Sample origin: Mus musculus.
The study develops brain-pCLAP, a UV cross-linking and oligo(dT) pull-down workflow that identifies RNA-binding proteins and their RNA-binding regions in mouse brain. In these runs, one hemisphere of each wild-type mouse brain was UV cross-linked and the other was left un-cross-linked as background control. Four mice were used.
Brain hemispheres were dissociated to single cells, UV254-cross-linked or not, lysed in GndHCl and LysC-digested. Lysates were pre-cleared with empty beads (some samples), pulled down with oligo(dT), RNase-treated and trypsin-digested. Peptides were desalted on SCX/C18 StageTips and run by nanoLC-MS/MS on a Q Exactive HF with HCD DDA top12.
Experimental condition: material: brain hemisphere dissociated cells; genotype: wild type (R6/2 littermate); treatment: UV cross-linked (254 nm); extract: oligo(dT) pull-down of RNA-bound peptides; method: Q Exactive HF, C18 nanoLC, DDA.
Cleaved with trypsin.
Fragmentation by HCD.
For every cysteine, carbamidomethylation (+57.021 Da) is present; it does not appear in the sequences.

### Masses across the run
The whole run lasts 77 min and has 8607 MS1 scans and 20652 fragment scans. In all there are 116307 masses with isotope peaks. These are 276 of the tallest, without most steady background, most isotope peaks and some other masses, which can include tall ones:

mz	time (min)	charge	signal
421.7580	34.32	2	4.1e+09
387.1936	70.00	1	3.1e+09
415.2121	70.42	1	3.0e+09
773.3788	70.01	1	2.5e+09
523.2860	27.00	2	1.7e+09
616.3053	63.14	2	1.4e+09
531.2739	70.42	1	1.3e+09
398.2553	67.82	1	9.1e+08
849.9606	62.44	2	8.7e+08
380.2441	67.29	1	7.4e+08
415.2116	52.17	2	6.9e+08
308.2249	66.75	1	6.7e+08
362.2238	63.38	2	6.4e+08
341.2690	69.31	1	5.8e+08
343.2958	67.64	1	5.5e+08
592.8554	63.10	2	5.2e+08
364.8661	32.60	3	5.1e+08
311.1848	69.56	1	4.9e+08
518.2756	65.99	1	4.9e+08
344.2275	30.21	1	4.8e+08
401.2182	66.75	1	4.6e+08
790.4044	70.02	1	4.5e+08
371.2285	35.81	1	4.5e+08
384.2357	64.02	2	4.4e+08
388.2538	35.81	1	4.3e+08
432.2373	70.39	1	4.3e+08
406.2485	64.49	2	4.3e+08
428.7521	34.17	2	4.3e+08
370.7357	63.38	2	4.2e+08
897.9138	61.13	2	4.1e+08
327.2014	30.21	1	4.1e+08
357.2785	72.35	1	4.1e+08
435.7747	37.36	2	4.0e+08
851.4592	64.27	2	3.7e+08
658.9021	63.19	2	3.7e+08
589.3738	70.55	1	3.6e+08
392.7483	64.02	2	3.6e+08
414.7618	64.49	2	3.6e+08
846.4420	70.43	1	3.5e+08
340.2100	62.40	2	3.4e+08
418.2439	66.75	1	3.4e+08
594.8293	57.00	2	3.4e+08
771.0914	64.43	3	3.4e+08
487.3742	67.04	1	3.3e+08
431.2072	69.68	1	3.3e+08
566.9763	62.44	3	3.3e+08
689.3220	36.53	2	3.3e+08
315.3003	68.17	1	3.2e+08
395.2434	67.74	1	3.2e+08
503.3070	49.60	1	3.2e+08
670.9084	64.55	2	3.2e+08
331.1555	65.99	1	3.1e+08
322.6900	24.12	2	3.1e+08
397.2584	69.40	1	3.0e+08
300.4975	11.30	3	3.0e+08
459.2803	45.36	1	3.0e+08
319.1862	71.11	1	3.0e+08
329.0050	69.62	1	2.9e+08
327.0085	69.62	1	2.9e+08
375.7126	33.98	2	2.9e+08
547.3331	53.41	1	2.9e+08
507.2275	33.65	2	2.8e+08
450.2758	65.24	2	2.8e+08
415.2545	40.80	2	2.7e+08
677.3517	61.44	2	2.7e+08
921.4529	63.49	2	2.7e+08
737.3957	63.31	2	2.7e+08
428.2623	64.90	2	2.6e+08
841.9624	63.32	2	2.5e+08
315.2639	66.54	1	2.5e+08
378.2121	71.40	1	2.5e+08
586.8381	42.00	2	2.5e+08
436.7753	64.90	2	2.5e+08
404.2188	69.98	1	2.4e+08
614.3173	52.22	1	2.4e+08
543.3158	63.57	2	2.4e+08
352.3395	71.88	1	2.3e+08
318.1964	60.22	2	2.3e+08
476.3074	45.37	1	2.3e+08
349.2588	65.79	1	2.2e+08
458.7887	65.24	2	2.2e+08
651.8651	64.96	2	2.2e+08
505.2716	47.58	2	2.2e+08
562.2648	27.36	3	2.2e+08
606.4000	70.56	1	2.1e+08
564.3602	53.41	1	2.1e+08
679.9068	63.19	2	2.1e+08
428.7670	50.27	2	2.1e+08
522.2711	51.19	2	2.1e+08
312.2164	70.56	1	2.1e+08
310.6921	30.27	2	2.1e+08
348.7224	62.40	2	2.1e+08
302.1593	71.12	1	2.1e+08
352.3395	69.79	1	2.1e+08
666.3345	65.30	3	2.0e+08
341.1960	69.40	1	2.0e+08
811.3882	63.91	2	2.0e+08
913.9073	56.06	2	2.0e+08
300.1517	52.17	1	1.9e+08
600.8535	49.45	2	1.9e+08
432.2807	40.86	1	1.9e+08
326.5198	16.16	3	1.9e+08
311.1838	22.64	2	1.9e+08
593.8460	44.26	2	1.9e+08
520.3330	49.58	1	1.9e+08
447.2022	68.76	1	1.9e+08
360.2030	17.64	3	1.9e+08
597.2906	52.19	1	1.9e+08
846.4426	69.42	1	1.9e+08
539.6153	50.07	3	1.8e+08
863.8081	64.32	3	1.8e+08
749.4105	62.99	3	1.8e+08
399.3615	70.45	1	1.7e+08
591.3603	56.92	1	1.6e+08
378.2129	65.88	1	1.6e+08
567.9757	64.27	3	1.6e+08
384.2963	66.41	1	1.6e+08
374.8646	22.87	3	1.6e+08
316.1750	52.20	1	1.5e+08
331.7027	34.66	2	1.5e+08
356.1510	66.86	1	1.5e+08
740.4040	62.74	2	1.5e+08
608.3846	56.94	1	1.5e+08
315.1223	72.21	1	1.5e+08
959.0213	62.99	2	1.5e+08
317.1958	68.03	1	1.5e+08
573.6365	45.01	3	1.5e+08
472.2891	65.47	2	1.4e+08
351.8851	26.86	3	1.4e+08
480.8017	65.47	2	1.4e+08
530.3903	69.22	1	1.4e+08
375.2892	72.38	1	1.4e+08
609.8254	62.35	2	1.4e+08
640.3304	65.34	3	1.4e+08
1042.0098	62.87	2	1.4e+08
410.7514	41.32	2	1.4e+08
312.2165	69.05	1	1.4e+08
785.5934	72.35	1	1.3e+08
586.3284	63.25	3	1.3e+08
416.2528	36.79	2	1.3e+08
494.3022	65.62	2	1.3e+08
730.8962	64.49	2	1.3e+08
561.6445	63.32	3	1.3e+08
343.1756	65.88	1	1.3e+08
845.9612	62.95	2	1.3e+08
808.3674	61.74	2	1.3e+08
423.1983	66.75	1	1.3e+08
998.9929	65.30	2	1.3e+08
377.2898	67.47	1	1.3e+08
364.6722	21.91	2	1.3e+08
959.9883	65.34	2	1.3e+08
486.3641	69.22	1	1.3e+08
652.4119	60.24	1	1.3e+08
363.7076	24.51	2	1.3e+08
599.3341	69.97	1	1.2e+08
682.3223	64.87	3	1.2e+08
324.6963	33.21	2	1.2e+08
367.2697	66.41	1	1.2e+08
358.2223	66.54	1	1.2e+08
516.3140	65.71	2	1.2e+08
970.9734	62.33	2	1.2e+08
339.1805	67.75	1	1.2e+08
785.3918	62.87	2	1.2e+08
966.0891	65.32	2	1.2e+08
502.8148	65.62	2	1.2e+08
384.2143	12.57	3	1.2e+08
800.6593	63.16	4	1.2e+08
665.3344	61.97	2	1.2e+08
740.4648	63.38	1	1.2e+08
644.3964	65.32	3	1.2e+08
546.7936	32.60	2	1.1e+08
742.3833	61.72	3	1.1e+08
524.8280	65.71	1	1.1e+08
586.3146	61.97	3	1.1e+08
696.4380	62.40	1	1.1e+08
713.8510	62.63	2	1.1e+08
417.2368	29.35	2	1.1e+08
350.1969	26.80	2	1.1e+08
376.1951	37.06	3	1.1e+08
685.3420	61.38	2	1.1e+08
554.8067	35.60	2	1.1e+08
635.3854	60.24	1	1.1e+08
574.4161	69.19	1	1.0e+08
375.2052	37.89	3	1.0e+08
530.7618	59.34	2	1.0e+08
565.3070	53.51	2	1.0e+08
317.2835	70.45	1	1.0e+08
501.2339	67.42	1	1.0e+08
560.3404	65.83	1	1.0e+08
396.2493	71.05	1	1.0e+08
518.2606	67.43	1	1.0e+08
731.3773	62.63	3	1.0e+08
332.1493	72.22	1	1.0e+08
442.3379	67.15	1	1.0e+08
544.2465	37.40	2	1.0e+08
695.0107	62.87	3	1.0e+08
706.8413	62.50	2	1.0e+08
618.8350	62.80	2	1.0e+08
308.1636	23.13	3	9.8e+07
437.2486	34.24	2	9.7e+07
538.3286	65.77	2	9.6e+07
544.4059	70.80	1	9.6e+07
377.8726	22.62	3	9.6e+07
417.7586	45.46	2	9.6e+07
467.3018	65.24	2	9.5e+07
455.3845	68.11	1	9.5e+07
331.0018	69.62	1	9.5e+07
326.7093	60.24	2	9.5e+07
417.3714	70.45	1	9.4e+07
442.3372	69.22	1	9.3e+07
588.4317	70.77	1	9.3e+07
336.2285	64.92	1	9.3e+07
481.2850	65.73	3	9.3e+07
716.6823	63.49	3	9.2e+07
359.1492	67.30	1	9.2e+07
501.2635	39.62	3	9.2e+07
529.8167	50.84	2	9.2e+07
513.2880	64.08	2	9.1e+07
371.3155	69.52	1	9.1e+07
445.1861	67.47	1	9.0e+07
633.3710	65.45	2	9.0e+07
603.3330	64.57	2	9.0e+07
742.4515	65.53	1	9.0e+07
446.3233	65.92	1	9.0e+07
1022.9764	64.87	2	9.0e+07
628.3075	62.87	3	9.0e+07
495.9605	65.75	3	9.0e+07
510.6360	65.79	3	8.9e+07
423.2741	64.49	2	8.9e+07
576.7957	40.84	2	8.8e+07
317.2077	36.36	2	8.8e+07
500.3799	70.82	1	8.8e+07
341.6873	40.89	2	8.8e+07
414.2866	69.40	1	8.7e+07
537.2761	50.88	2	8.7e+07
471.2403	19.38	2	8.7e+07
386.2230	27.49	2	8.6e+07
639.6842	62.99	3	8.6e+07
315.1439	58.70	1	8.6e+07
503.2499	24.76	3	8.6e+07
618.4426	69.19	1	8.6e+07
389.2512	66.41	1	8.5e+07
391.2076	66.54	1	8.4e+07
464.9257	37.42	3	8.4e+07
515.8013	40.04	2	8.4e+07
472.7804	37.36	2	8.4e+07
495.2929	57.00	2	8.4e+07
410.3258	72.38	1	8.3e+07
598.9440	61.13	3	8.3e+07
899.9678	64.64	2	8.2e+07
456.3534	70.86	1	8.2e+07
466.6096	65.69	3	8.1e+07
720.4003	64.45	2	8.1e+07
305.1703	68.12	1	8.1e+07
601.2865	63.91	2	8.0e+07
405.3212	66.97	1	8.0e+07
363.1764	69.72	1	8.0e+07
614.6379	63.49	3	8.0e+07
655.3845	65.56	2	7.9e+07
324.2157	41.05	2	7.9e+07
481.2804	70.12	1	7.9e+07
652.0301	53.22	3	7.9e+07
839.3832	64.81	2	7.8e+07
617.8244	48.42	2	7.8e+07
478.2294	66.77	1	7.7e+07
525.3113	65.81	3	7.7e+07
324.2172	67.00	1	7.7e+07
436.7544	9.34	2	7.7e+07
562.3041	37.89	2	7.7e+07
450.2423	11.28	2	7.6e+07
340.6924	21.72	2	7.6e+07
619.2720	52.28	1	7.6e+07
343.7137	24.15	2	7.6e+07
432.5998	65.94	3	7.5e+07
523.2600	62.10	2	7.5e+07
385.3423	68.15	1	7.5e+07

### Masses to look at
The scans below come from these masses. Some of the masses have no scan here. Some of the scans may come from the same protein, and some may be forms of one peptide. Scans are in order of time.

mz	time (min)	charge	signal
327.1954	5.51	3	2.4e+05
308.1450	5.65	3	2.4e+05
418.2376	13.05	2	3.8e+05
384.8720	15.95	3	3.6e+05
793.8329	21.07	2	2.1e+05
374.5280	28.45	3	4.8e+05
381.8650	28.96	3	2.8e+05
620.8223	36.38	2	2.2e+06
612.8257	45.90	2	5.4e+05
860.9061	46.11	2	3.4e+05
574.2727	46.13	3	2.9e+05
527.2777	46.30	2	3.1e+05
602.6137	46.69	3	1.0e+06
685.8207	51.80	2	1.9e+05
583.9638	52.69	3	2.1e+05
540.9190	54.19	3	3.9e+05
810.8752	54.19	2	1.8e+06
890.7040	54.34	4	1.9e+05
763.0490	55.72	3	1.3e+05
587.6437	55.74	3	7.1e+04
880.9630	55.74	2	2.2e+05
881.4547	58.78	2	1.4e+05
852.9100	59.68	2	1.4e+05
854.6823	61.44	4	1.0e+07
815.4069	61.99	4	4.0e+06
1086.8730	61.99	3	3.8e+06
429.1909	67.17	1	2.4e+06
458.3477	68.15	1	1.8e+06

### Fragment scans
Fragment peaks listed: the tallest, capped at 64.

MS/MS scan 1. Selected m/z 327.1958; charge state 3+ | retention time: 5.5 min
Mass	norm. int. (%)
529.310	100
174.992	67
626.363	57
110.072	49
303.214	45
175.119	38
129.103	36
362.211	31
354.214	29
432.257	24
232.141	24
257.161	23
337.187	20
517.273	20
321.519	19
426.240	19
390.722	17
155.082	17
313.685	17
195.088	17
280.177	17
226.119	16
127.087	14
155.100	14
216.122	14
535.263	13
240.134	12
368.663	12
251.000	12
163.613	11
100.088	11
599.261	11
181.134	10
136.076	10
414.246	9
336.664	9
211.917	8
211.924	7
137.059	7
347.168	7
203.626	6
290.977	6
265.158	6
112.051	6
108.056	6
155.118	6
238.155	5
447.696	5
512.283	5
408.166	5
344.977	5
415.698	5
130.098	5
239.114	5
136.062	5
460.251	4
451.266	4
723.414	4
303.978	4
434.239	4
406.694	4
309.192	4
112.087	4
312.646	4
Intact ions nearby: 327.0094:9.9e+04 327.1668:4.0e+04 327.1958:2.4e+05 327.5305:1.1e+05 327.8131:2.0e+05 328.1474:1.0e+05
Peak annotations:
- 175.119: y1
- 303.214: y2
- 432.257: y3
- 529.310: y4
- 265.158: y4++
- 626.363: y5
- 313.685: y5++
- 723.414: y6
- 362.211: y6++
- 390.722: y7++
- 426.240: y8++
- 257.161: b3
- 354.214: b4
- 451.266: b5
- 414.246: y3-H2O
- 512.283: y4-NH3
- 240.134: b3-NH3
- 337.187: b4-NH3
- 434.239: b5-NH3
- 321.519: parent-NH3+++
- 127.087: int GP-CO
- 155.082: int GP
- 226.119: int AGP
- 112.087: immonium R-NH3
Sequences that fit: {"KAGPPPEKR": "99%"}

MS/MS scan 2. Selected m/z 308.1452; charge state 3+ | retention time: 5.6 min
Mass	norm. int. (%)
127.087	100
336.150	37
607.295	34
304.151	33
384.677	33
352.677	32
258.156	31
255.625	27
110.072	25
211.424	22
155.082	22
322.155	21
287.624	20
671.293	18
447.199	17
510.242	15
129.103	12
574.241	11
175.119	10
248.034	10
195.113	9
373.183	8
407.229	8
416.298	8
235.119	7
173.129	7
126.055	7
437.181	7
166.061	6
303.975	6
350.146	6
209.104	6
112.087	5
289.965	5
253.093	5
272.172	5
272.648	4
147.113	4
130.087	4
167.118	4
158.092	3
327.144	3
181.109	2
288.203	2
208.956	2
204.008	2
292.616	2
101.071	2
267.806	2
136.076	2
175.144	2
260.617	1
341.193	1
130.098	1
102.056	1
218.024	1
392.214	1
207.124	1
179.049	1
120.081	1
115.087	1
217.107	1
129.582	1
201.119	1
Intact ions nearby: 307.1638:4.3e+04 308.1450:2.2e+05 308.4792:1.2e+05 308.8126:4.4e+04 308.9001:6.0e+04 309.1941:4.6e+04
Peak annotations:
- 175.119: y1
- 322.155: y2
- 437.181: y3
- 574.241: y4
- 287.624: y4++
- 671.293: y5
- 336.150: y5++
- 384.677: y6++
- 155.082: b2
- 158.092: y1-NH3
- 258.156: y2-CH4SO
- 373.183: y3-CH4SO
- 510.242: y4-CH4SO
- 255.625: y4-CH4SO++
- 607.295: y5-CH4SO
- 304.151: y5-CH4SO++
- 327.144: y5-H2O++
- 352.677: y6-CH4SO++
- 127.087: a2
- 167.118: int PP-CO
- 195.113: int PP
- 207.124: int PH-CO
- 235.119: int PH
- 253.093: int HD
- 350.146: int PHD
- 447.199: int PPHD
- 110.072: immonium H
- 112.087: immonium R-NH3
Sequences that fit: {"GPPPHDM[Oxidation]R": "99%"}

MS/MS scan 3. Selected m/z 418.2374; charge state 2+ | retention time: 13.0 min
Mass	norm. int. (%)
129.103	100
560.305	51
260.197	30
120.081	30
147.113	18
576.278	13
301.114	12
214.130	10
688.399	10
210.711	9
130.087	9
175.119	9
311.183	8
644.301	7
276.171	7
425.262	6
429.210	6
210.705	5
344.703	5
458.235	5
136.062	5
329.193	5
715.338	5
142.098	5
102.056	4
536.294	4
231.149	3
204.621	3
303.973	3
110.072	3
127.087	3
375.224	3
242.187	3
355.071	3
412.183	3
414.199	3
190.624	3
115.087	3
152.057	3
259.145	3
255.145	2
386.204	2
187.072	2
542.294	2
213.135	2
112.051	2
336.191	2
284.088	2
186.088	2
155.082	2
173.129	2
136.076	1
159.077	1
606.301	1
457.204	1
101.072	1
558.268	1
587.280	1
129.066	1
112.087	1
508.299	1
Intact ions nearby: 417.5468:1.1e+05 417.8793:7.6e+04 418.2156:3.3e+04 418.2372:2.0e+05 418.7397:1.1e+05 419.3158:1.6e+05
Peak annotations:
- 147.113: y1
- 260.197: y2
- 375.224: y3
- 560.305: y5
- 688.399: y6
- 344.703: y6++
- 276.171: b2
- 576.278: b5
- 129.103: y1-H2O
- 130.087: y1-NH3
- 242.187: y2-H2O
- 542.294: y5-H2O
- 336.191: y6-NH3++
- 259.145: b2-NH3
- 558.268: b5-H2O
- 186.088: int GQ
- 301.114: int GQD
- 414.199: int GQDL
- 429.210: int KGQD
- 101.072: immonium Q
- 120.081: immonium F
Sequences that fit: {"FKGQDLK": "99%"}
Probable second peptide in the scan: RGPPQAGEEGPR/3 at m/z 417.55, with y1 175.119, b2 214.130, b3 311.183, y3 329.193, y4 458.235, b5 536.294, y5 587.280, y6 644.301, y7 715.338

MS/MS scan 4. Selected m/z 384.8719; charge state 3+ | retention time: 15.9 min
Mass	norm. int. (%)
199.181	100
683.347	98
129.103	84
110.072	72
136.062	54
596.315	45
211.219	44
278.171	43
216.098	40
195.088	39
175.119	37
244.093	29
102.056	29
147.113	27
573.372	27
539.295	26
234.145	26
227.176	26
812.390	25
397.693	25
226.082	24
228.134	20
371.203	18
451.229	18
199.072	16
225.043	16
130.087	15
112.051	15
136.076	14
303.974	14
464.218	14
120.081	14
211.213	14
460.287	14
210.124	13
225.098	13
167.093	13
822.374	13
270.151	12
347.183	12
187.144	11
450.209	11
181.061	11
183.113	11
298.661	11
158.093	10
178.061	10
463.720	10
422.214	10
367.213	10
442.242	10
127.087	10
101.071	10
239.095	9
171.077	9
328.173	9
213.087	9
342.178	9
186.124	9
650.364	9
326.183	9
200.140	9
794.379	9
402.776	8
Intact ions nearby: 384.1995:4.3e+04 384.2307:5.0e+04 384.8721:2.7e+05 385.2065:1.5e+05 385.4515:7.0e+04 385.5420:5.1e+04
Peak annotations:
- 147.113: y1
- 234.145: y2
- 371.203: y3
- 442.242: y4
- 539.295: y5
- 270.151: y5++
- 596.315: y6
- 298.661: y6++
- 683.347: y7
- 342.178: y7++
- 812.390: y8
- 463.720: y9++
- 227.176: b2
- 129.103: y1-H2O
- 130.087: y1-NH3
- 794.379: y8-H2O
- 397.693: y8-H2O++
- 451.229: b9-H2O++
- 199.181: a2
- 200.140: int LN-CO
- 216.098: int NE-CO
- 225.098: int HS
- 226.082: int NE-H2O
- 228.134: int LN
- 244.093: int NE
- 102.056: immonium E
- 110.072: immonium H
Sequences that fit: {"LLNESGPAHSK": "99%"}

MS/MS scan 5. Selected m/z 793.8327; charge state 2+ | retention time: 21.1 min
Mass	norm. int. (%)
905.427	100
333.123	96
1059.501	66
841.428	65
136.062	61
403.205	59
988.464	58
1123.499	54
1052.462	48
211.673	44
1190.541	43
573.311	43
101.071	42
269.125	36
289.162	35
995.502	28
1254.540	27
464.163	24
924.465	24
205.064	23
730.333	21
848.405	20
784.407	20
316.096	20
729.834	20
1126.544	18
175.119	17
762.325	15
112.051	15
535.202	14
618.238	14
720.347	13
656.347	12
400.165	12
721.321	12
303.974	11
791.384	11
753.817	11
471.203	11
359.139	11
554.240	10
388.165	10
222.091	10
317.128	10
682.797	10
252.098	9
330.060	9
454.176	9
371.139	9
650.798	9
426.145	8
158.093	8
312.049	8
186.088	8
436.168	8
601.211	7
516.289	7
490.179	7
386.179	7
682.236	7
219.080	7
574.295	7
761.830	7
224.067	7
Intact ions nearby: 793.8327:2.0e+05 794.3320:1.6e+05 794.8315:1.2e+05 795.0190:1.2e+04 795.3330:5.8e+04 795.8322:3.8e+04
Peak annotations:
- 175.119: y1
- 289.162: y2
- 403.205: y3
- 516.289: y4
- 573.311: y5
- 720.347: y6
- 791.384: y7
- 848.405: y8
- 905.427: y9
- 317.128: b3
- 682.236: b6
- 158.093: y1-NH3
- 386.179: y3-NH3
- 656.347: y6-CH4SO
- 784.407: y8-CH4SO
- 841.428: y9-CH4SO
- 761.830: parent-CH4SO++
- 186.088: int GGA
- 333.123: int GGAM[Oxidation]
- 388.165: int GQMA
- 101.071: immonium Q
Sequences that fit: {"MGQMAM[Dioxidation]GGAM[Oxidation]GINNR": "50%", "MGQM[Dioxidation]AMGGAM[Oxidation]GINNR": "35%"}
Localization is not certain.

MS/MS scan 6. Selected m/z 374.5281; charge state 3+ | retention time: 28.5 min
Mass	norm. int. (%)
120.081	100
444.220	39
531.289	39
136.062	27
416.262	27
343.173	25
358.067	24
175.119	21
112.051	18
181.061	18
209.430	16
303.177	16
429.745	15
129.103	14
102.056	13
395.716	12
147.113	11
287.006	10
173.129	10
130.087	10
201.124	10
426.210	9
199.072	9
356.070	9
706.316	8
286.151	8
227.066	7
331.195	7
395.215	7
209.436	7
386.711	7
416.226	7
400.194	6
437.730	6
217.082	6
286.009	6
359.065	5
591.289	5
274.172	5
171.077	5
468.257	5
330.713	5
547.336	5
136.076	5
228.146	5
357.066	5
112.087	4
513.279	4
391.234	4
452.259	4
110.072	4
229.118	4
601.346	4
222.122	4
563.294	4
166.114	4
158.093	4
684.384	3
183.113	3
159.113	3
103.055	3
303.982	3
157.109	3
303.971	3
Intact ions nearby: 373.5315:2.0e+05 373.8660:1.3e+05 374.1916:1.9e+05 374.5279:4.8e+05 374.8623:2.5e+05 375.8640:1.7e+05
Peak annotations:
- 175.119: y1
- 303.177: y2
- 416.262: y3
- 531.289: y4
- 228.146: b2
- 343.173: b3
- 444.220: b4
- 591.289: b5
- 706.316: b6
- 157.109: y1-H2O
- 158.093: y1-NH3
- 286.151: y2-NH3
- 513.279: y4-H2O
- 426.210: b4-H2O
- 416.226: a4
- 563.294: a5
- 199.072: int DT-H2O
- 201.124: int DL-CO
- 217.082: int DT
- 229.118: int DL
- 112.087: immonium R-NH3
- 120.081: immonium F
Sequences that fit: {"RADTFDLQR": "99%"}

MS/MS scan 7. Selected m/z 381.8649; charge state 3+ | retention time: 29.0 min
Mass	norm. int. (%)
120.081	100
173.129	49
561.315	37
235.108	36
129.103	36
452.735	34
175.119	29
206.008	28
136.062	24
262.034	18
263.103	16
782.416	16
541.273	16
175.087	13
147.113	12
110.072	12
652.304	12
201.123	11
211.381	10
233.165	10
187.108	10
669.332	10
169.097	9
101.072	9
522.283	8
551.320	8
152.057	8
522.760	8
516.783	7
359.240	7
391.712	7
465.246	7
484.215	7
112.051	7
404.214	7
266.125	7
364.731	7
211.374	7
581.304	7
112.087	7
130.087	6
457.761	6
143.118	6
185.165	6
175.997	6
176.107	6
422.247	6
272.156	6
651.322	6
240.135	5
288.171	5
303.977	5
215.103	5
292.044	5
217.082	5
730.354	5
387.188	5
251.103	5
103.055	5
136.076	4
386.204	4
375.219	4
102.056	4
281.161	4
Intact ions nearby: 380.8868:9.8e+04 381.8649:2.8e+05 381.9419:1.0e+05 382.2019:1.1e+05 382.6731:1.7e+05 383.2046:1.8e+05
Peak annotations:
- 147.113: y1
- 404.214: y3
- 541.273: y4
- 669.332: y5
- 782.416: y6
- 391.712: y6++
- 465.246: y7++
- 522.760: y8++
- 215.103: b2
- 129.103: y1-H2O
- 130.087: y1-NH3
- 386.204: y3-H2O
- 387.188: y3-NH3
- 651.322: y5-H2O
- 652.304: y5-NH3
- 187.108: a2
- 101.072: immonium Q
- 102.056: immonium E
- 110.072: immonium H
- 120.081: immonium F
Sequences that fit: {"VDFLQHQEK": "99%"}

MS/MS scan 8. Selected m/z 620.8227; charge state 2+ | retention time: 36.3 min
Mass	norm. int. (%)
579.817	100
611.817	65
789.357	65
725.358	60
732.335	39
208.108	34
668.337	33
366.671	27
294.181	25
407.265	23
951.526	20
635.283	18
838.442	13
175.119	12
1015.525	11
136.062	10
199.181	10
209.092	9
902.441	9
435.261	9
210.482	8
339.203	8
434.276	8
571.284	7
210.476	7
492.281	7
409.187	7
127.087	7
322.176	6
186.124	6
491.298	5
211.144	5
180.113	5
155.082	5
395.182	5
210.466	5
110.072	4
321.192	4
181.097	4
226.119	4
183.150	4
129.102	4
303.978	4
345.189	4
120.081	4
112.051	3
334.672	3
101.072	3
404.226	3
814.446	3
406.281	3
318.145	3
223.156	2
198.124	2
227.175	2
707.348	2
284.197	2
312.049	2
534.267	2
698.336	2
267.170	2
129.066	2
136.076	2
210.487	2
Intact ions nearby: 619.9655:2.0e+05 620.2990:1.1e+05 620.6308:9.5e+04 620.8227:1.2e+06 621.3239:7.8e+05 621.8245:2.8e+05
Peak annotations:
- 175.119: y1
- 409.187: y3
- 635.283: y5
- 318.145: y5++
- 732.335: y6
- 366.671: y6++
- 789.357: y7
- 395.182: y7++
- 902.441: y8
- 1015.525: y9
- 226.119: b2
- 339.203: b3
- 345.189: y3-CH4SO
- 571.284: y5-CH4SO
- 668.337: y6-CH4SO
- 334.672: y6-CH4SO++
- 725.358: y7-CH4SO
- 838.442: y8-CH4SO
- 951.526: y9-CH4SO
- 208.108: b2-H2O
- 209.092: b2-NH3
- 321.192: b3-H2O
- 322.176: b3-NH3
- 434.276: b4-H2O
- 435.261: b4-NH3
- 491.298: b5-H2O
- 492.281: b5-NH3
- 814.446: b8-H2O
- 101.072: a1
- 198.124: a2
- 611.817: parent-H2O++
- 127.087: int GP-CO
- 155.082: int GP
- 183.150: int PL-CO
- 199.181: int LL-CO
- 211.144: int PL
- 227.175: int LL
- 284.197: int LLG
Sequences that fit: {"QPLLGPPESM[Oxidation]R": "99%"}

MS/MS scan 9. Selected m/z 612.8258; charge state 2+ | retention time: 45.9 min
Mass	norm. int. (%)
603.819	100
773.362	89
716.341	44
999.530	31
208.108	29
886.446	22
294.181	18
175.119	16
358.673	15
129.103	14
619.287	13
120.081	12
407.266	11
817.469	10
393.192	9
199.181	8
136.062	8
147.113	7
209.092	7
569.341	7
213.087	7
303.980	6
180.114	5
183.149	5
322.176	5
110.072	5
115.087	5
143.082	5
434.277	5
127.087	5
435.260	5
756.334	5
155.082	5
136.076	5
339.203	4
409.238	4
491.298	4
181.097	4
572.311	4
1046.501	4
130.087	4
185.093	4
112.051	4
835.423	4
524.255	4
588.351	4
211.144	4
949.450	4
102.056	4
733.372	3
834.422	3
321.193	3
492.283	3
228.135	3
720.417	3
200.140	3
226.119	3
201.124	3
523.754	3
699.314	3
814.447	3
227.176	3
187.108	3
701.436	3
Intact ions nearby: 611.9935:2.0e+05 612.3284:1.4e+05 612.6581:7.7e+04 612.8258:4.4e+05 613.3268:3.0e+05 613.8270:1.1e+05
Relative to scan 8, this peptide measures about 15.99 Da lighter. Shared peaks include scan 8's b2, b3 and y1. Moved by the same mass, divided by the ion's charge: that scan's y3 to 393.192, y5 to 619.287, y6 to 716.341, y6++ to 358.673, y7 to 773.362.
Peak annotations:
- 175.119: y1
- 393.192: y3
- 619.287: y5
- 716.341: y6
- 358.673: y6++
- 773.362: y7
- 886.446: y8
- 999.530: y9
- 226.119: b2
- 339.203: b3
- 699.314: y6-NH3
- 756.334: y7-NH3
- 208.108: b2-H2O
- 209.092: b2-NH3
- 321.193: b3-H2O
- 322.176: b3-NH3
- 434.277: b4-H2O
- 435.260: b4-NH3
- 491.298: b5-H2O
- 492.283: b5-NH3
- 588.351: b6-H2O
- 814.447: b8-H2O
- 603.819: parent-H2O++
- 127.087: int GP-CO
- 155.082: int GP
- 183.149: int PL-CO
- 199.181: int LL-CO
- 211.144: int PL
- 227.176: int LL
- 102.056: immonium E
Sequences that fit: {"QPLLGPPESMR": "99%"}
Probable second peptide in the scan: KVFVGGLSPDTSEEQIK/3 at m/z 611.99, with y1 147.113, b7 701.436, y6 733.372, y7 834.422, y8 949.450, y9 1046.501

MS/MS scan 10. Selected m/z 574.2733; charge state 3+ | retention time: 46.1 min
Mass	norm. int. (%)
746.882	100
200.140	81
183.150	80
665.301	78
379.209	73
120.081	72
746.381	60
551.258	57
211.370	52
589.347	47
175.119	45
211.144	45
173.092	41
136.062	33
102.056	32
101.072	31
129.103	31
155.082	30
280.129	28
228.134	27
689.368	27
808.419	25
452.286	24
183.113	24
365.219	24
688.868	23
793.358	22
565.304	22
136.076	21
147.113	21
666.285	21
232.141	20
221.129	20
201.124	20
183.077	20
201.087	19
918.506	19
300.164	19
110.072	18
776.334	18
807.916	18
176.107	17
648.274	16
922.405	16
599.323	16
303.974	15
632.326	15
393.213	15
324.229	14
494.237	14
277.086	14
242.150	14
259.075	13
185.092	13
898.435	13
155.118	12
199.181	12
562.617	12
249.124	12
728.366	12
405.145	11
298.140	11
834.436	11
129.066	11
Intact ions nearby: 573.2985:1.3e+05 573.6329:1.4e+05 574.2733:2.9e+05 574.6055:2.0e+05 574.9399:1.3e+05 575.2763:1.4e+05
Peak annotations:
- 175.119: y1
- 232.141: y2
- 379.209: y3
- 494.237: y4
- 551.258: y5
- 665.301: y6
- 793.358: y7
- 922.405: y8
- 201.087: b2
- 298.140: b3
- 648.274: y6-NH3
- 776.334: y7-NH3
- 183.077: b2-H2O
- 280.129: b3-H2O
- 393.213: b4-H2O
- 102.056: a1
- 173.092: a2
- 324.229: int PIL
- 405.145: int QM[Oxidation]E
- 452.286: int PILQ
- 599.323: int PILQM[Oxidation]
- 728.366: int PILQM[Oxidation]E
- 101.072: immonium Q
- 120.081: immonium F
Sequences that fit: {"EAPILQM[Oxidation]EQNGDFGR": "99%"}

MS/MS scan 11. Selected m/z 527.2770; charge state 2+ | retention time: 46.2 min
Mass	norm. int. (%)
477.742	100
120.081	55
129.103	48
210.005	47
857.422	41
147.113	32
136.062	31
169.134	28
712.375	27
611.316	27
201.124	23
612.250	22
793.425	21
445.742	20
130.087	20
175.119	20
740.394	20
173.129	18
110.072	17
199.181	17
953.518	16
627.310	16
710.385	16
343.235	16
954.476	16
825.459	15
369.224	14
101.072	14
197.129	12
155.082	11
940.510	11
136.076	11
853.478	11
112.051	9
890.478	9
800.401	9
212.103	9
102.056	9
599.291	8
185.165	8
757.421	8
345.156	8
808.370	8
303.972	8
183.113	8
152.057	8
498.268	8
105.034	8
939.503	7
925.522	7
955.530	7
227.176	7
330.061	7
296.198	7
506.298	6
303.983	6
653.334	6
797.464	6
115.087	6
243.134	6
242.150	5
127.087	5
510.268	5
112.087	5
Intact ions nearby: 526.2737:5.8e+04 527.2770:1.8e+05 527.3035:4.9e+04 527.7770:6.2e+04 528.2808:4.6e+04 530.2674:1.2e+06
Peak annotations:
- 147.113: y1
- 343.235: y3
- 506.298: y4
- 653.334: y5
- 800.401: y6
- 857.422: y7
- 954.476: y8
- 477.742: y8++
- 197.129: b2
- 808.370: b7
- 129.103: y1-H2O
- 130.087: y1-NH3
- 793.425: y7-CH4SO
- 890.478: y8-CH4SO
- 445.742: y8-CH4SO++
- 169.134: a2
- 612.250: int PGFM[Oxidation]Y
- 120.081: immonium F
- 136.076: immonium Y
Sequences that fit: {"VPGFM[Oxidation]YPVK": "99%"}

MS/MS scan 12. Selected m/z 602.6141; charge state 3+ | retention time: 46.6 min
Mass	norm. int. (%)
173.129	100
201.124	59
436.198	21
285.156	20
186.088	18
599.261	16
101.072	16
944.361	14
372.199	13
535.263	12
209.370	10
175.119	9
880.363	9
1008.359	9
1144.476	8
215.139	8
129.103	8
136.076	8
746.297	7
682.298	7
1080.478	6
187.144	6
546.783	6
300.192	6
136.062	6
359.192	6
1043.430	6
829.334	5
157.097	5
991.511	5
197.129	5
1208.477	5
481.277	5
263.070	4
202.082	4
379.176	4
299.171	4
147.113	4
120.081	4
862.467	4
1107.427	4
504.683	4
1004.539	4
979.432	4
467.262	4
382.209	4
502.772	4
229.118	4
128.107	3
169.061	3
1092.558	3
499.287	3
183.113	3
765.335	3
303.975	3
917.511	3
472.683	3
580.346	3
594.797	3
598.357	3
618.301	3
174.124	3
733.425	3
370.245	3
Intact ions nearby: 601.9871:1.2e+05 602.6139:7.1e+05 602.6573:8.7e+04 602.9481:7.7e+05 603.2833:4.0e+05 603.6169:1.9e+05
Peak annotations:
- 175.119: y1
- 379.176: y3
- 436.198: y4
- 599.261: y5
- 1008.359: y8
- 504.683: y8++
- 1107.427: y9
- 1208.477: y10
- 201.124: b2
- 300.192: b3
- 598.357: b6
- 372.199: y4-CH4SO
- 535.263: y5-CH4SO
- 829.334: y7-CH4SO
- 944.361: y8-CH4SO
- 472.683: y8-CH4SO++
- 1043.430: y9-CH4SO
- 1144.476: y10-CH4SO
- 183.113: b2-H2O
- 467.262: b5-H2O
- 580.346: b6-H2O
- 173.129: a2
- 129.103: int VG-CO
- 157.097: int VG
- 186.088: int GQ
- 187.144: int IT-CO
- 197.129: int IT-H2O
- 215.139: int IT
- 285.156: int VGQ
- 299.171: int GQI
- 101.072: immonium Q
- 136.076: immonium Y
Sequences that fit: {"TVVGQITVDM[Dioxidation]MYGGM[Oxidation]R": "60%", "TVVGQITVDMM[Dioxidation]YGGM[Oxidation]R": "30%"}
Localization is not certain.

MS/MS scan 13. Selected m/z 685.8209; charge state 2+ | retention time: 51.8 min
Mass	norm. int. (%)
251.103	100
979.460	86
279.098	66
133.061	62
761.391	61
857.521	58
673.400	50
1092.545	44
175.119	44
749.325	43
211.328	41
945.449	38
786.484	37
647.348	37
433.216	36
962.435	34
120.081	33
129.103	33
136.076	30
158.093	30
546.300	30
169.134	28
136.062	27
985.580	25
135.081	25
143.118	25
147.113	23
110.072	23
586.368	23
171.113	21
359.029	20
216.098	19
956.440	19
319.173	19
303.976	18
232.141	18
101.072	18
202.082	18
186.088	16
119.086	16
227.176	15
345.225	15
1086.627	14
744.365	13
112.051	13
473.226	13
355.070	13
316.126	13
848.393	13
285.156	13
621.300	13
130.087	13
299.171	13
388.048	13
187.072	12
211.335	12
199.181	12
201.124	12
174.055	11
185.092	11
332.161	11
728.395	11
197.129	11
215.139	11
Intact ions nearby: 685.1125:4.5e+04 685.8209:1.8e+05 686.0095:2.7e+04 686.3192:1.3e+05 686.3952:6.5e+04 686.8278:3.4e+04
Peak annotations:
- 175.119: y1
- 232.141: y2
- 319.173: y3
- 433.216: y4
- 546.300: y5
- 647.348: y6
- 761.391: y7
- 979.460: y8
- 1092.545: y9
- 279.098: b2
- 158.093: y1-NH3
- 744.365: y7-NH3
- 962.435: y8-NH3
- 251.103: a2
- 136.076: immonium Y
Sequences that fit: {"DYIW[Dioxidation]NTLNSGR": "90%"}

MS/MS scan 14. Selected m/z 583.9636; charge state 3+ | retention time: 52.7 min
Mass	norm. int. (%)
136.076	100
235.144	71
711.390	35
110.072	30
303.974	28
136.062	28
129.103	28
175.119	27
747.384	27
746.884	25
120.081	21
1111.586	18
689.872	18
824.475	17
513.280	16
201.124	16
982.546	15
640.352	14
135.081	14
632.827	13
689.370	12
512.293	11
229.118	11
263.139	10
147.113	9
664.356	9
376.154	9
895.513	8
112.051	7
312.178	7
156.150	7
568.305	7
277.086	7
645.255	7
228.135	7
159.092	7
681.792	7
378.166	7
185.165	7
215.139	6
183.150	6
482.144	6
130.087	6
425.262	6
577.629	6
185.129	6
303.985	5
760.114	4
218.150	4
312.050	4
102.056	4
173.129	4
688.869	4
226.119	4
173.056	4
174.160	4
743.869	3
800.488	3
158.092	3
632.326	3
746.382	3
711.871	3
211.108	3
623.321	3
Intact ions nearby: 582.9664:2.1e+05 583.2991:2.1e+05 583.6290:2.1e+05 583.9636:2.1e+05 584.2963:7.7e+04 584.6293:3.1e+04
Peak annotations:
- 175.119: y1
- 312.178: y2
- 425.262: y3
- 512.293: y4
- 640.352: y5
- 711.390: y6
- 824.475: y7
- 895.513: y8
- 982.546: y9
- 1111.586: y10
- 743.869: y13++
- 263.139: b2
- 378.166: b3
- 158.092: y1-NH3
- 623.321: y5-NH3
- 711.871: y13-CH4SO++
- 235.144: a2
- 577.629: parent-H2O+++
- 173.129: int SI-CO
- 185.129: int AI
- 201.124: int SI
- 229.118: int DL
- 277.086: int M[Oxidation]E
- 376.154: int DLM[Oxidation]
- 102.056: immonium E
- 110.072: immonium H
- 136.076: immonium Y
Sequences that fit: {"YVDLM[Oxidation]ESAIAQSIHR picked at isotope +1": "99%"}

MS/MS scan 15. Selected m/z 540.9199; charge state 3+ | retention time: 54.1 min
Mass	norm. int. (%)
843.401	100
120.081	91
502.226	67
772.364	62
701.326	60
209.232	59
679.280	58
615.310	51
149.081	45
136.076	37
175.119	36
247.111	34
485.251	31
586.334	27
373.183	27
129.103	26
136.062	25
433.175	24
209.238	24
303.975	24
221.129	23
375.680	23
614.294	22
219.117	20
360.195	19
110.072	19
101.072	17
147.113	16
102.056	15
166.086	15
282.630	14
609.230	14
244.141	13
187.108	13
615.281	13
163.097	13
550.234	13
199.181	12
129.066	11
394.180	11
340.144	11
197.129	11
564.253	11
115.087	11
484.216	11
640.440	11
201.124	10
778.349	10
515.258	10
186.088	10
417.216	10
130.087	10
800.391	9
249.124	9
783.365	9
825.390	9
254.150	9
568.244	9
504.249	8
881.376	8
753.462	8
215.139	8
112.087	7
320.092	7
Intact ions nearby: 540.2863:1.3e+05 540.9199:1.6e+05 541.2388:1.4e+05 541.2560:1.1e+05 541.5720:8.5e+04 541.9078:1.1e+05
Peak annotations:
- 175.119: y1
- 485.251: y3
- 614.294: y4
- 701.326: y5
- 772.364: y6
- 843.401: y7
- 247.111: b2
- 360.195: b3
- 417.216: b4
- 564.253: b5
- 679.280: b6
- 778.349: b7
- 825.390: y7-H2O
- 615.281: b6-CH4SO
- 219.117: a2
- 320.092: int GM[Oxidation]D
- 433.175: int IGM[Oxidation]D
- 102.056: immonium E
- 112.087: immonium R-NH3
- 120.081: immonium F
- 136.076: immonium Y
Sequences that fit: {"M[Oxidation]VIGM[Oxidation]DVAASEFYR": "99%"}

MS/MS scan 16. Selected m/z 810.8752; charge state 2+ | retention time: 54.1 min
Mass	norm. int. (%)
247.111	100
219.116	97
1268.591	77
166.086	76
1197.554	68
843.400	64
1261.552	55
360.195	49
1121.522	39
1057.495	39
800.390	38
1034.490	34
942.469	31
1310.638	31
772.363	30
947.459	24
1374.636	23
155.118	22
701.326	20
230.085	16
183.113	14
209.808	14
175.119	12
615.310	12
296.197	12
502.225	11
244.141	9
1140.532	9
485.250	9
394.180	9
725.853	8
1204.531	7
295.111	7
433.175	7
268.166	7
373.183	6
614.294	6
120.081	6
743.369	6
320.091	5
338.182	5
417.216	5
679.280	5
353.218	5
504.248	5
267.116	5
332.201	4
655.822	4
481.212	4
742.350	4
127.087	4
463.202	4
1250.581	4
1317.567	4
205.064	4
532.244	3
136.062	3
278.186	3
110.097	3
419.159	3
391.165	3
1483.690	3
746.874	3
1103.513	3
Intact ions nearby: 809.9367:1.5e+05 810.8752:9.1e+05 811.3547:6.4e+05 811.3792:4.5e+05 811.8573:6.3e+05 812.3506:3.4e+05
Same neutral mass as scan 15, at another charge and at about the same time. Shared peaks include that scan's b4, b6, y1, y3, y4, y5, y6 and y7.
Peak annotations:
- 175.119: y1
- 338.182: y2
- 485.250: y3
- 614.294: y4
- 701.326: y5
- 772.363: y6
- 843.400: y7
- 942.469: y8
- 1057.495: y9
- 1204.531: y10
- 1261.552: y11
- 1374.636: y12
- 247.111: b2
- 360.195: b3
- 417.216: b4
- 679.280: b6
- 1140.532: y10-CH4SO
- 1197.554: y11-CH4SO
- 1310.638: y12-CH4SO
- 183.113: b2-CH4SO
- 296.197: b3-CH4SO
- 353.218: b4-CH4SO
- 219.116: a2
- 332.201: a3
- 205.064: int GM[Oxidation]
- 320.091: int GM[Oxidation]D
- 419.159: int GM[Oxidation]DV
- 433.175: int IGM[Oxidation]D
- 120.081: immonium F
Sequences that fit: {"M[Oxidation]VIGM[Oxidation]DVAASEFYR": "99%"}

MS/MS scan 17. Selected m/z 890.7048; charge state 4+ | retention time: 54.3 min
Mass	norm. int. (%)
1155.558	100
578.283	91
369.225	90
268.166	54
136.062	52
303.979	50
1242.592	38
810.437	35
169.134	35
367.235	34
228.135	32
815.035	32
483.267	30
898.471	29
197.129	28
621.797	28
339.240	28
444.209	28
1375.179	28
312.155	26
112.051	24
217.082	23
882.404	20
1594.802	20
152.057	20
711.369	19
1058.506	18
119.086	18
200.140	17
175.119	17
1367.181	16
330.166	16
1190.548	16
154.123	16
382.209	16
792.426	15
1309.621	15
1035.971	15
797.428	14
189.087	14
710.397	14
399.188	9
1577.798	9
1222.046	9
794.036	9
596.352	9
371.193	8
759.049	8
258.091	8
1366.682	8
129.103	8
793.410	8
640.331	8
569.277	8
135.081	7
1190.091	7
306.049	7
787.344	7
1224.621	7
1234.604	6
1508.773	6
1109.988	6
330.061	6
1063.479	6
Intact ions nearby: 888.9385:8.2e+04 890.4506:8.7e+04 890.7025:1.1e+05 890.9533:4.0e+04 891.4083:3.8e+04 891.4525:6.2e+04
Peak annotations:
- 175.119: y1
- 369.225: y3
- 483.267: y4
- 596.352: y5
- 710.397: y6
- 797.428: y7
- 898.471: y8
- 1058.506: y9
- 1155.558: y10
- 578.283: y10++
- 1242.592: y11
- 621.797: y11++
- 1190.091: y23++
- 1375.179: y27++
- 217.082: b2
- 330.166: b3
- 444.209: b4
- 640.331: b6
- 711.369: b7
- 810.437: b8
- 569.277: y10-H2O++
- 1366.682: y27-NH3++
- 312.155: b3-H2O
- 792.426: b8-H2O
- 793.410: b8-NH3
- 189.087: a2
- 169.134: int PV-CO
- 197.129: int PV
- 200.140: int LN-CO
- 228.135: int LN
- 258.091: int PC
- 268.166: int PVA
- 367.235: int PVAV
- 371.193: int PVSS
- 382.209: int NPVA
- 1367.181: y27-NH3++ 13C
Sequences that fit: {"DTLNPVAVPVSSPTATKPSPANTASPCTSNINPPR picked at isotope +1": "99%"}

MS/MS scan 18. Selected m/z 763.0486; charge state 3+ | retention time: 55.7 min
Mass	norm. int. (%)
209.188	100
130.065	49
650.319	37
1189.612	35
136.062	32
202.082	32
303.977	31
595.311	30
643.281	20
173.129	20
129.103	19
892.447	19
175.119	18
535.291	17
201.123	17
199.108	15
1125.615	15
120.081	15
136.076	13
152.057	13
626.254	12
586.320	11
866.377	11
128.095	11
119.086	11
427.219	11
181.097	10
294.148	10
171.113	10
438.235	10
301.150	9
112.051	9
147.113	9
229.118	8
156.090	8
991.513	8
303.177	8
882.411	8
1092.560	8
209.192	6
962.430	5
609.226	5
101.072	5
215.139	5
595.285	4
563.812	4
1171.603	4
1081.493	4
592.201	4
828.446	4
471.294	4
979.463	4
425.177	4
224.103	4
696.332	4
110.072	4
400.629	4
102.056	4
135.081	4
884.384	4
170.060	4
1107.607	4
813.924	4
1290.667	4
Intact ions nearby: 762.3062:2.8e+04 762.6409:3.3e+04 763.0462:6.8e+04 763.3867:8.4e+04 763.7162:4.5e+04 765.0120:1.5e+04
Peak annotations:
- 147.113: y1
- 294.148: y2
- 535.291: y5
- 650.319: y6
- 892.447: y8
- 991.513: y9
- 1092.560: y10
- 1189.612: y11
- 595.311: y11++
- 1290.667: y12
- 202.082: b2
- 301.150: b3
- 643.281: b6
- 884.384: b9
- 129.103: y1-H2O
- 471.294: y5-CH4SO
- 586.320: y6-CH4SO
- 828.446: y8-CH4SO
- 1125.615: y11-CH4SO
- 1171.603: y11-H2O
- 813.924: y16-H2O++
- 626.254: b6-NH3
- 866.377: b9-H2O
- 979.463: b10-H2O
- 1081.493: b11-NH3
- 427.219: int PTVE
- 102.056: immonium E
Sequences that fit: {"SNVNNNPGSITPTVELN[Deamidated]GLAM[Oxidation]K": "99%"}

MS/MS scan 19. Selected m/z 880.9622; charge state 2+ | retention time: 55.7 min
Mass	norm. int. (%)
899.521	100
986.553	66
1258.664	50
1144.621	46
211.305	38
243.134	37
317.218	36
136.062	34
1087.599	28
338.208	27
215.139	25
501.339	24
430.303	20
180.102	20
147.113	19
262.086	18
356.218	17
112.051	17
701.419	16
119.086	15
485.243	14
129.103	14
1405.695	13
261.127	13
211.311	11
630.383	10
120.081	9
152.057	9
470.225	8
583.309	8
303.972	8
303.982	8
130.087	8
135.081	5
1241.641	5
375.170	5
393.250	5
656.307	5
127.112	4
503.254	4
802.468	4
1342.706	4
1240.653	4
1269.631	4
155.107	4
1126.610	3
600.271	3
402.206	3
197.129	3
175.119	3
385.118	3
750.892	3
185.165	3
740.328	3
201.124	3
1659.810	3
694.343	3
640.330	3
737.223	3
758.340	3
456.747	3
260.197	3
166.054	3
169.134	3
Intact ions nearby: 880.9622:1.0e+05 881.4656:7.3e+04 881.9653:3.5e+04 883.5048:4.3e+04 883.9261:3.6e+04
Peak annotations:
- 147.113: y1
- 260.197: y2
- 317.218: y3
- 430.303: y4
- 501.339: y5
- 630.383: y6
- 701.419: y7
- 802.468: y8
- 899.521: y9
- 986.553: y10
- 1087.599: y11
- 1144.621: y12
- 1258.664: y13
- 1405.695: y14
- 243.134: b2
- 356.218: b3
- 503.254: b4
- 129.103: y1-H2O
- 130.087: y1-NH3
- 1126.610: y12-H2O
- 1240.653: y13-H2O
- 1241.641: y13-NH3
- 694.343: y14-H2O++
- 750.892: y15-H2O++
- 338.208: b3-H2O
- 485.243: b4-H2O
- 600.271: b5-NH3
- 656.307: b6-H2O
- 758.340: b7-NH3
- 215.139: a2
- 261.127: int LM[Oxidation]
- 262.086: int M[Oxidation]N
- 375.170: int LM[Oxidation]N
- 470.225: int PTAEA
- 583.309: int PTAEAI
Sequences that fit: {"ELLM[Oxidation]NGTSPTAEAIGLK": "99%"}

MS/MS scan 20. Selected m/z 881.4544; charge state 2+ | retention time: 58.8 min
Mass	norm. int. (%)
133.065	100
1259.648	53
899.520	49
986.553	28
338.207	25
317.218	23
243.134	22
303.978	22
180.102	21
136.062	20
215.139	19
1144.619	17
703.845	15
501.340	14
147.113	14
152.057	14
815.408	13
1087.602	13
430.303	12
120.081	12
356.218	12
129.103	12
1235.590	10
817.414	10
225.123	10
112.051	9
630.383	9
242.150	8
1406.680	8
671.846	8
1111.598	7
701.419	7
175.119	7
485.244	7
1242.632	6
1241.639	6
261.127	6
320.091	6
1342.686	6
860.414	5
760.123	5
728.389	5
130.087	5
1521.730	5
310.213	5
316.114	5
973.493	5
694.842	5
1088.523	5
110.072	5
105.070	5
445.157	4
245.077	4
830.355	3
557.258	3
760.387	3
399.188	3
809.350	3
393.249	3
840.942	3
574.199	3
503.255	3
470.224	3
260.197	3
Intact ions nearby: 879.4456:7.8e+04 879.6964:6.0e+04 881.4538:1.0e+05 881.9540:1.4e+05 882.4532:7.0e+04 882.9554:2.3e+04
Relative to scan 19, the neutral mass is about 0.98 Da heavier. Shared peaks include that scan's y4, y5, y6, y7, y9, y10, y11 and y12. Shifted by that mass: that scan's y13 to 1259.648, y14 to 1406.680.
Peak annotations:
- 147.113: y1
- 260.197: y2
- 317.218: y3
- 430.303: y4
- 501.340: y5
- 630.383: y6
- 701.419: y7
- 899.520: y9
- 986.553: y10
- 1087.602: y11
- 1144.619: y12
- 1259.648: y13
- 1406.680: y14
- 703.845: y14++
- 760.387: y15++
- 243.134: b2
- 356.218: b3
- 503.255: b4
- 129.103: y1-H2O
- 130.087: y1-NH3
- 1241.639: y13-H2O
- 1242.632: y13-NH3
- 1342.686: y14-CH4SO
- 671.846: y14-CH4SO++
- 694.842: y14-H2O++
- 728.389: y15-CH4SO++
- 225.123: b2-H2O
- 338.207: b3-H2O
- 485.244: b4-H2O
- 215.139: a2
- 242.150: int AIG
- 261.127: int LM[Oxidation]
- 320.091: int M[Oxidation]N[Deamidated]G
- 399.188: int PTAE
- 470.224: int PTAEA
Sequences that fit: {"ELLM[Oxidation]N[Deamidated]GTSPTAEAIGLK": "99%"}

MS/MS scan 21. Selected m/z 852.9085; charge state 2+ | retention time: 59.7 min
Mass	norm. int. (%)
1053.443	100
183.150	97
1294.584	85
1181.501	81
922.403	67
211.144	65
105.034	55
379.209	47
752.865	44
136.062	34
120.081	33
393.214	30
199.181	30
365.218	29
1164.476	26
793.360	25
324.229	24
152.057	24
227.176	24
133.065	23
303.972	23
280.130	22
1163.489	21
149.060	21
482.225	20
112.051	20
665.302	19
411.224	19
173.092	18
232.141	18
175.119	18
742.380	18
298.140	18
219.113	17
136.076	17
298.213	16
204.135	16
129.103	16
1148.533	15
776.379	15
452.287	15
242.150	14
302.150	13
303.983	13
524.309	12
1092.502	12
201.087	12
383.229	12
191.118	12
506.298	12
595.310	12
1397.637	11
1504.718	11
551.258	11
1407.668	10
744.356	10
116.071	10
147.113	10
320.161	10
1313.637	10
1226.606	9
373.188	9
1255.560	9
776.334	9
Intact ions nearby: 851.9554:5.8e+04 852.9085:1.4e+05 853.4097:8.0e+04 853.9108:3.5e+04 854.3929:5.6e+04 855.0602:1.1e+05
Against scan 10, this peptide measures about 16.00 Da lighter. The peaks in common include that scan's b3, y1, y2, y3, y5, y6, y7 and y8.
Peak annotations:
- 175.119: y1
- 232.141: y2
- 379.209: y3
- 551.258: y5
- 665.302: y6
- 793.360: y7
- 922.403: y8
- 1053.443: y9
- 1181.501: y10
- 1294.584: y11
- 1407.668: y12
- 1504.718: y13
- 752.865: y13++
- 201.087: b2
- 298.140: b3
- 411.224: b4
- 524.309: b5
- 776.334: y7-NH3
- 1163.489: y10-H2O
- 1164.476: y10-NH3
- 744.356: y13-NH3++
- 280.130: b3-H2O
- 393.214: b4-H2O
- 506.298: b5-H2O
- 173.092: a2
- 383.229: a4
- 183.150: int PI-CO
- 199.181: int IL-CO
- 211.144: int PI
- 227.176: int IL
- 242.150: int LQ
- 324.229: int PIL
- 373.188: int LQM
- 452.287: int PILQ
- 120.081: immonium F
Sequences that fit: {"EAPILQMEQNGDFGR": "99%"}

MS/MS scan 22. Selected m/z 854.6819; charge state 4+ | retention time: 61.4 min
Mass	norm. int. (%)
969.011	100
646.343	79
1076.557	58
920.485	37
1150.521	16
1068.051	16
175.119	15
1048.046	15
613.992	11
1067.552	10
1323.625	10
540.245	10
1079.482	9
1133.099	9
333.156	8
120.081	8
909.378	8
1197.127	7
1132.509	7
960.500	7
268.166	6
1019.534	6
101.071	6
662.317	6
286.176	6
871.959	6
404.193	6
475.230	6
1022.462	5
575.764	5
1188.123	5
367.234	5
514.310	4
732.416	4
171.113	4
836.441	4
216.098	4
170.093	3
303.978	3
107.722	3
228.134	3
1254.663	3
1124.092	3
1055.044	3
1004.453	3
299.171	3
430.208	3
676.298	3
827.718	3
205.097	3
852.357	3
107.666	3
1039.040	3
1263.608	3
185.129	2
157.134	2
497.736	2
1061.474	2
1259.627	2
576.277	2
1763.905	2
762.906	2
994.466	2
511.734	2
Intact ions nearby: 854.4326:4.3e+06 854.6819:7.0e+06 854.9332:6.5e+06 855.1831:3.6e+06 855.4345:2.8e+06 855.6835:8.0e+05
Peak annotations:
- 175.119: y1
- 514.310: y4
- 732.416: y6
- 1254.663: y12
- 762.906: y14++
- 836.441: y15++
- 871.959: y16++
- 920.485: y17++
- 613.992: y17+++
- 969.011: y18++
- 646.343: y18+++
- 1019.534: y19++
- 1048.046: y20++
- 1076.557: y21++
- 1133.099: y22++
- 1197.127: y24++
- 205.097: b2
- 333.156: b3
- 404.193: b4
- 475.230: b5
- 576.277: b6
- 852.357: b8
- 909.378: b9
- 1022.462: b10
- 1079.482: b11
- 1150.521: b12
- 1263.608: b13
- 960.500: y18-NH3++
- 1039.040: y20-H2O++
- 1067.552: y21-H2O++
- 1068.051: y21-NH3++
- 1124.092: y22-H2O++
- 1188.123: y24-H2O++
- 1004.453: b10-H2O
- 1061.474: b11-H2O
- 1132.509: b12-H2O
- 994.466: a10
- 157.134: int AI-CO
- 171.113: int GI
- 185.129: int AI
- 216.098: int GGT
- 228.134: int GIG
- 299.171: int GIGA
- 430.208: int PAFN
- 101.071: immonium Q
- 120.081: immonium F
Sequences that fit: {"FGQAATM[Oxidation]EGIGAIGGTPPAFNRPAPGAEFAPNKR picked at isotope +1": "90%"}

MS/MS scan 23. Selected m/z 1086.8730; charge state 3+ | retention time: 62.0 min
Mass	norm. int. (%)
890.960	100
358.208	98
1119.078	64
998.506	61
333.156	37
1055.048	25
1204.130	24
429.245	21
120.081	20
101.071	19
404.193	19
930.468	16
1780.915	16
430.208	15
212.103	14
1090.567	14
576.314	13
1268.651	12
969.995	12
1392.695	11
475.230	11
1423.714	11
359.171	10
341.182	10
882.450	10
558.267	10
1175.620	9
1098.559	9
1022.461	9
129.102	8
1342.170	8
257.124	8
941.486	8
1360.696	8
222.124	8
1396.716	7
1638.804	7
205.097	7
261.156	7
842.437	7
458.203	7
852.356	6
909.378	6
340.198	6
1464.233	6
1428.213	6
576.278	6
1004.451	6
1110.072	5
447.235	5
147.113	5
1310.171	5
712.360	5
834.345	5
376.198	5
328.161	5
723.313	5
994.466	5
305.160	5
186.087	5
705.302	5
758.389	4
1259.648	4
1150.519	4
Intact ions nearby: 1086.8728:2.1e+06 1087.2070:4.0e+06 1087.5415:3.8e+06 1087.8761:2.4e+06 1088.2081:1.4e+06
Peak annotations:
- 147.113: y1
- 261.156: y2
- 358.208: y3
- 429.245: y4
- 576.314: y5
- 930.468: y9
- 1098.559: y11
- 758.389: y14++
- 842.437: y16++
- 1780.915: y17
- 890.960: y17++
- 941.486: y18++
- 969.995: y19++
- 998.506: y20++
- 1055.048: y21++
- 1090.567: y22++
- 1119.078: y23++
- 1175.620: y24++
- 1204.130: y25++
- 1268.651: y26++
- 1392.695: y28++
- 1428.213: y29++
- 205.097: b2
- 333.156: b3
- 404.193: b4
- 475.230: b5
- 576.278: b6
- 723.313: b7
- 852.356: b8
- 909.378: b9
- 1022.461: b10
- 1150.519: b12
- 129.102: y1-H2O
- 340.198: y3-H2O
- 341.182: y3-NH3
- 882.450: y17-NH3++
- 1110.072: y23-H2O++
- 1259.648: y26-H2O++
- 1360.696: y28-CH4SO++
- 458.203: b5-NH3
- 558.267: b6-H2O
- 705.302: b7-H2O
- 834.345: b8-H2O
- 1004.451: b10-H2O
- 305.160: a3
- 376.198: a4
- 447.235: a5
- 994.466: a10
- 186.087: int GQ
- 212.103: int PN
- 257.124: int GQA
- 328.161: int GQAA
- 430.208: int PAFN
- 101.071: immonium Q
- 120.081: immonium F
Sequences that fit: {"FGQAATM[Oxidation]EGIGAIGGTPPAFNRPAPGAEFAPNK": "99%"}

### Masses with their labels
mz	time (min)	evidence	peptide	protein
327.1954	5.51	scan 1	KAGPPPEKR	Hnrnpul1
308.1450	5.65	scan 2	GPPPHDM[Oxidation]R	Cstf2
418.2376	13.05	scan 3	FKGQDLK	Rbm26
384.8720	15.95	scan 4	LLNESGPAHSK	Stau2
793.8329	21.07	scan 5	MGQMAM[Dioxidation]GGAM[Oxidation]GINNR (site uncertain)	Nono
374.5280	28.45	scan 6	RADTFDLQR	Tusc3
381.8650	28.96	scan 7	VDFLQHQEK	Rbm26
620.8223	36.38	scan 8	QPLLGPPESM[Oxidation]R	Eif3c
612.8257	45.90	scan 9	QPLLGPPESMR	Eif3c
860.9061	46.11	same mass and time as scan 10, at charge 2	EAPILQM[Oxidation]EQNGDFGR	Larp4
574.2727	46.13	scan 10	EAPILQM[Oxidation]EQNGDFGR	Larp4
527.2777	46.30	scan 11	VPGFM[Oxidation]YPVK	Dhx30
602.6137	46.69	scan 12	TVVGQITVDM[Dioxidation]MYGGM[Oxidation]R (site uncertain)	Cs
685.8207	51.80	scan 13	DYIW[Dioxidation]NTLNSGR	Cs
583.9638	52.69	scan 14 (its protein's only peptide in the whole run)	YVDLM[Oxidation]ESAIAQSIHR picked at isotope +1	Cadps2 (rests on one peptide)
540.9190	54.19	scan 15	M[Oxidation]VIGM[Oxidation]DVAASEFYR	Eno2
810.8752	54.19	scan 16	M[Oxidation]VIGM[Oxidation]DVAASEFYR	Eno2
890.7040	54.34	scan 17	DTLNPVAVPVSSPTATKPSPANTASPCTSNINPPR picked at isotope +1	Larp4
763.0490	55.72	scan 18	SNVNNNPGSITPTVELN[Deamidated]GLAM[Oxidation]K	Stau2
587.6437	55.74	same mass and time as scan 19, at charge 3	ELLM[Oxidation]NGTSPTAEAIGLK	Stau2
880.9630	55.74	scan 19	ELLM[Oxidation]NGTSPTAEAIGLK	Stau2
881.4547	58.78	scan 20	ELLM[Oxidation]N[Deamidated]GTSPTAEAIGLK	Stau2
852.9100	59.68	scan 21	EAPILQMEQNGDFGR	Larp4
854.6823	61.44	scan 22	FGQAATM[Oxidation]EGIGAIGGTPPAFNRPAPGAEFAPNKR picked at isotope +1	Nono
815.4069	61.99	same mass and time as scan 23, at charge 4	FGQAATM[Oxidation]EGIGAIGGTPPAFNRPAPGAEFAPNK	Nono
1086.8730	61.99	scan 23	FGQAATM[Oxidation]EGIGAIGGTPPAFNRPAPGAEFAPNK	Nono
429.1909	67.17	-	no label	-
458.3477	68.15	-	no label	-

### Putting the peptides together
- Scans 3 and 7: 2 peptides of RNA-binding protein 26 (Rbm26, Q6NZN0). These scans cover residues 95-103 and 953-959 of its 1012 residues.
- Scans 4, 18, 19 and 20: 3 peptides of Double-stranded RNA-binding protein Staufen homolog 2 (Stau2, Q8CJ67). These scans cover residues 28-38, 85-106 and 467-483 of its 570 residues.
- Scans 5, 22 and 23: 3 peptides of Non-POU domain-containing octamer-binding protein (Nono, Q99K48). These scans cover residues 386-400 and 437-470 of its 473 residues.
- Scans 10, 17 and 21: 2 peptides of La-related protein 4 (Larp4, Q8BWW4). These scans cover residues 424-438 and 568-602 of its 719 residues.
- Scans 12 and 13: 2 peptides of Citrate synthase, mitochondrial (Cs, Q9CZU6). These scans cover residues 58-73 and 330-340 of its 464 residues.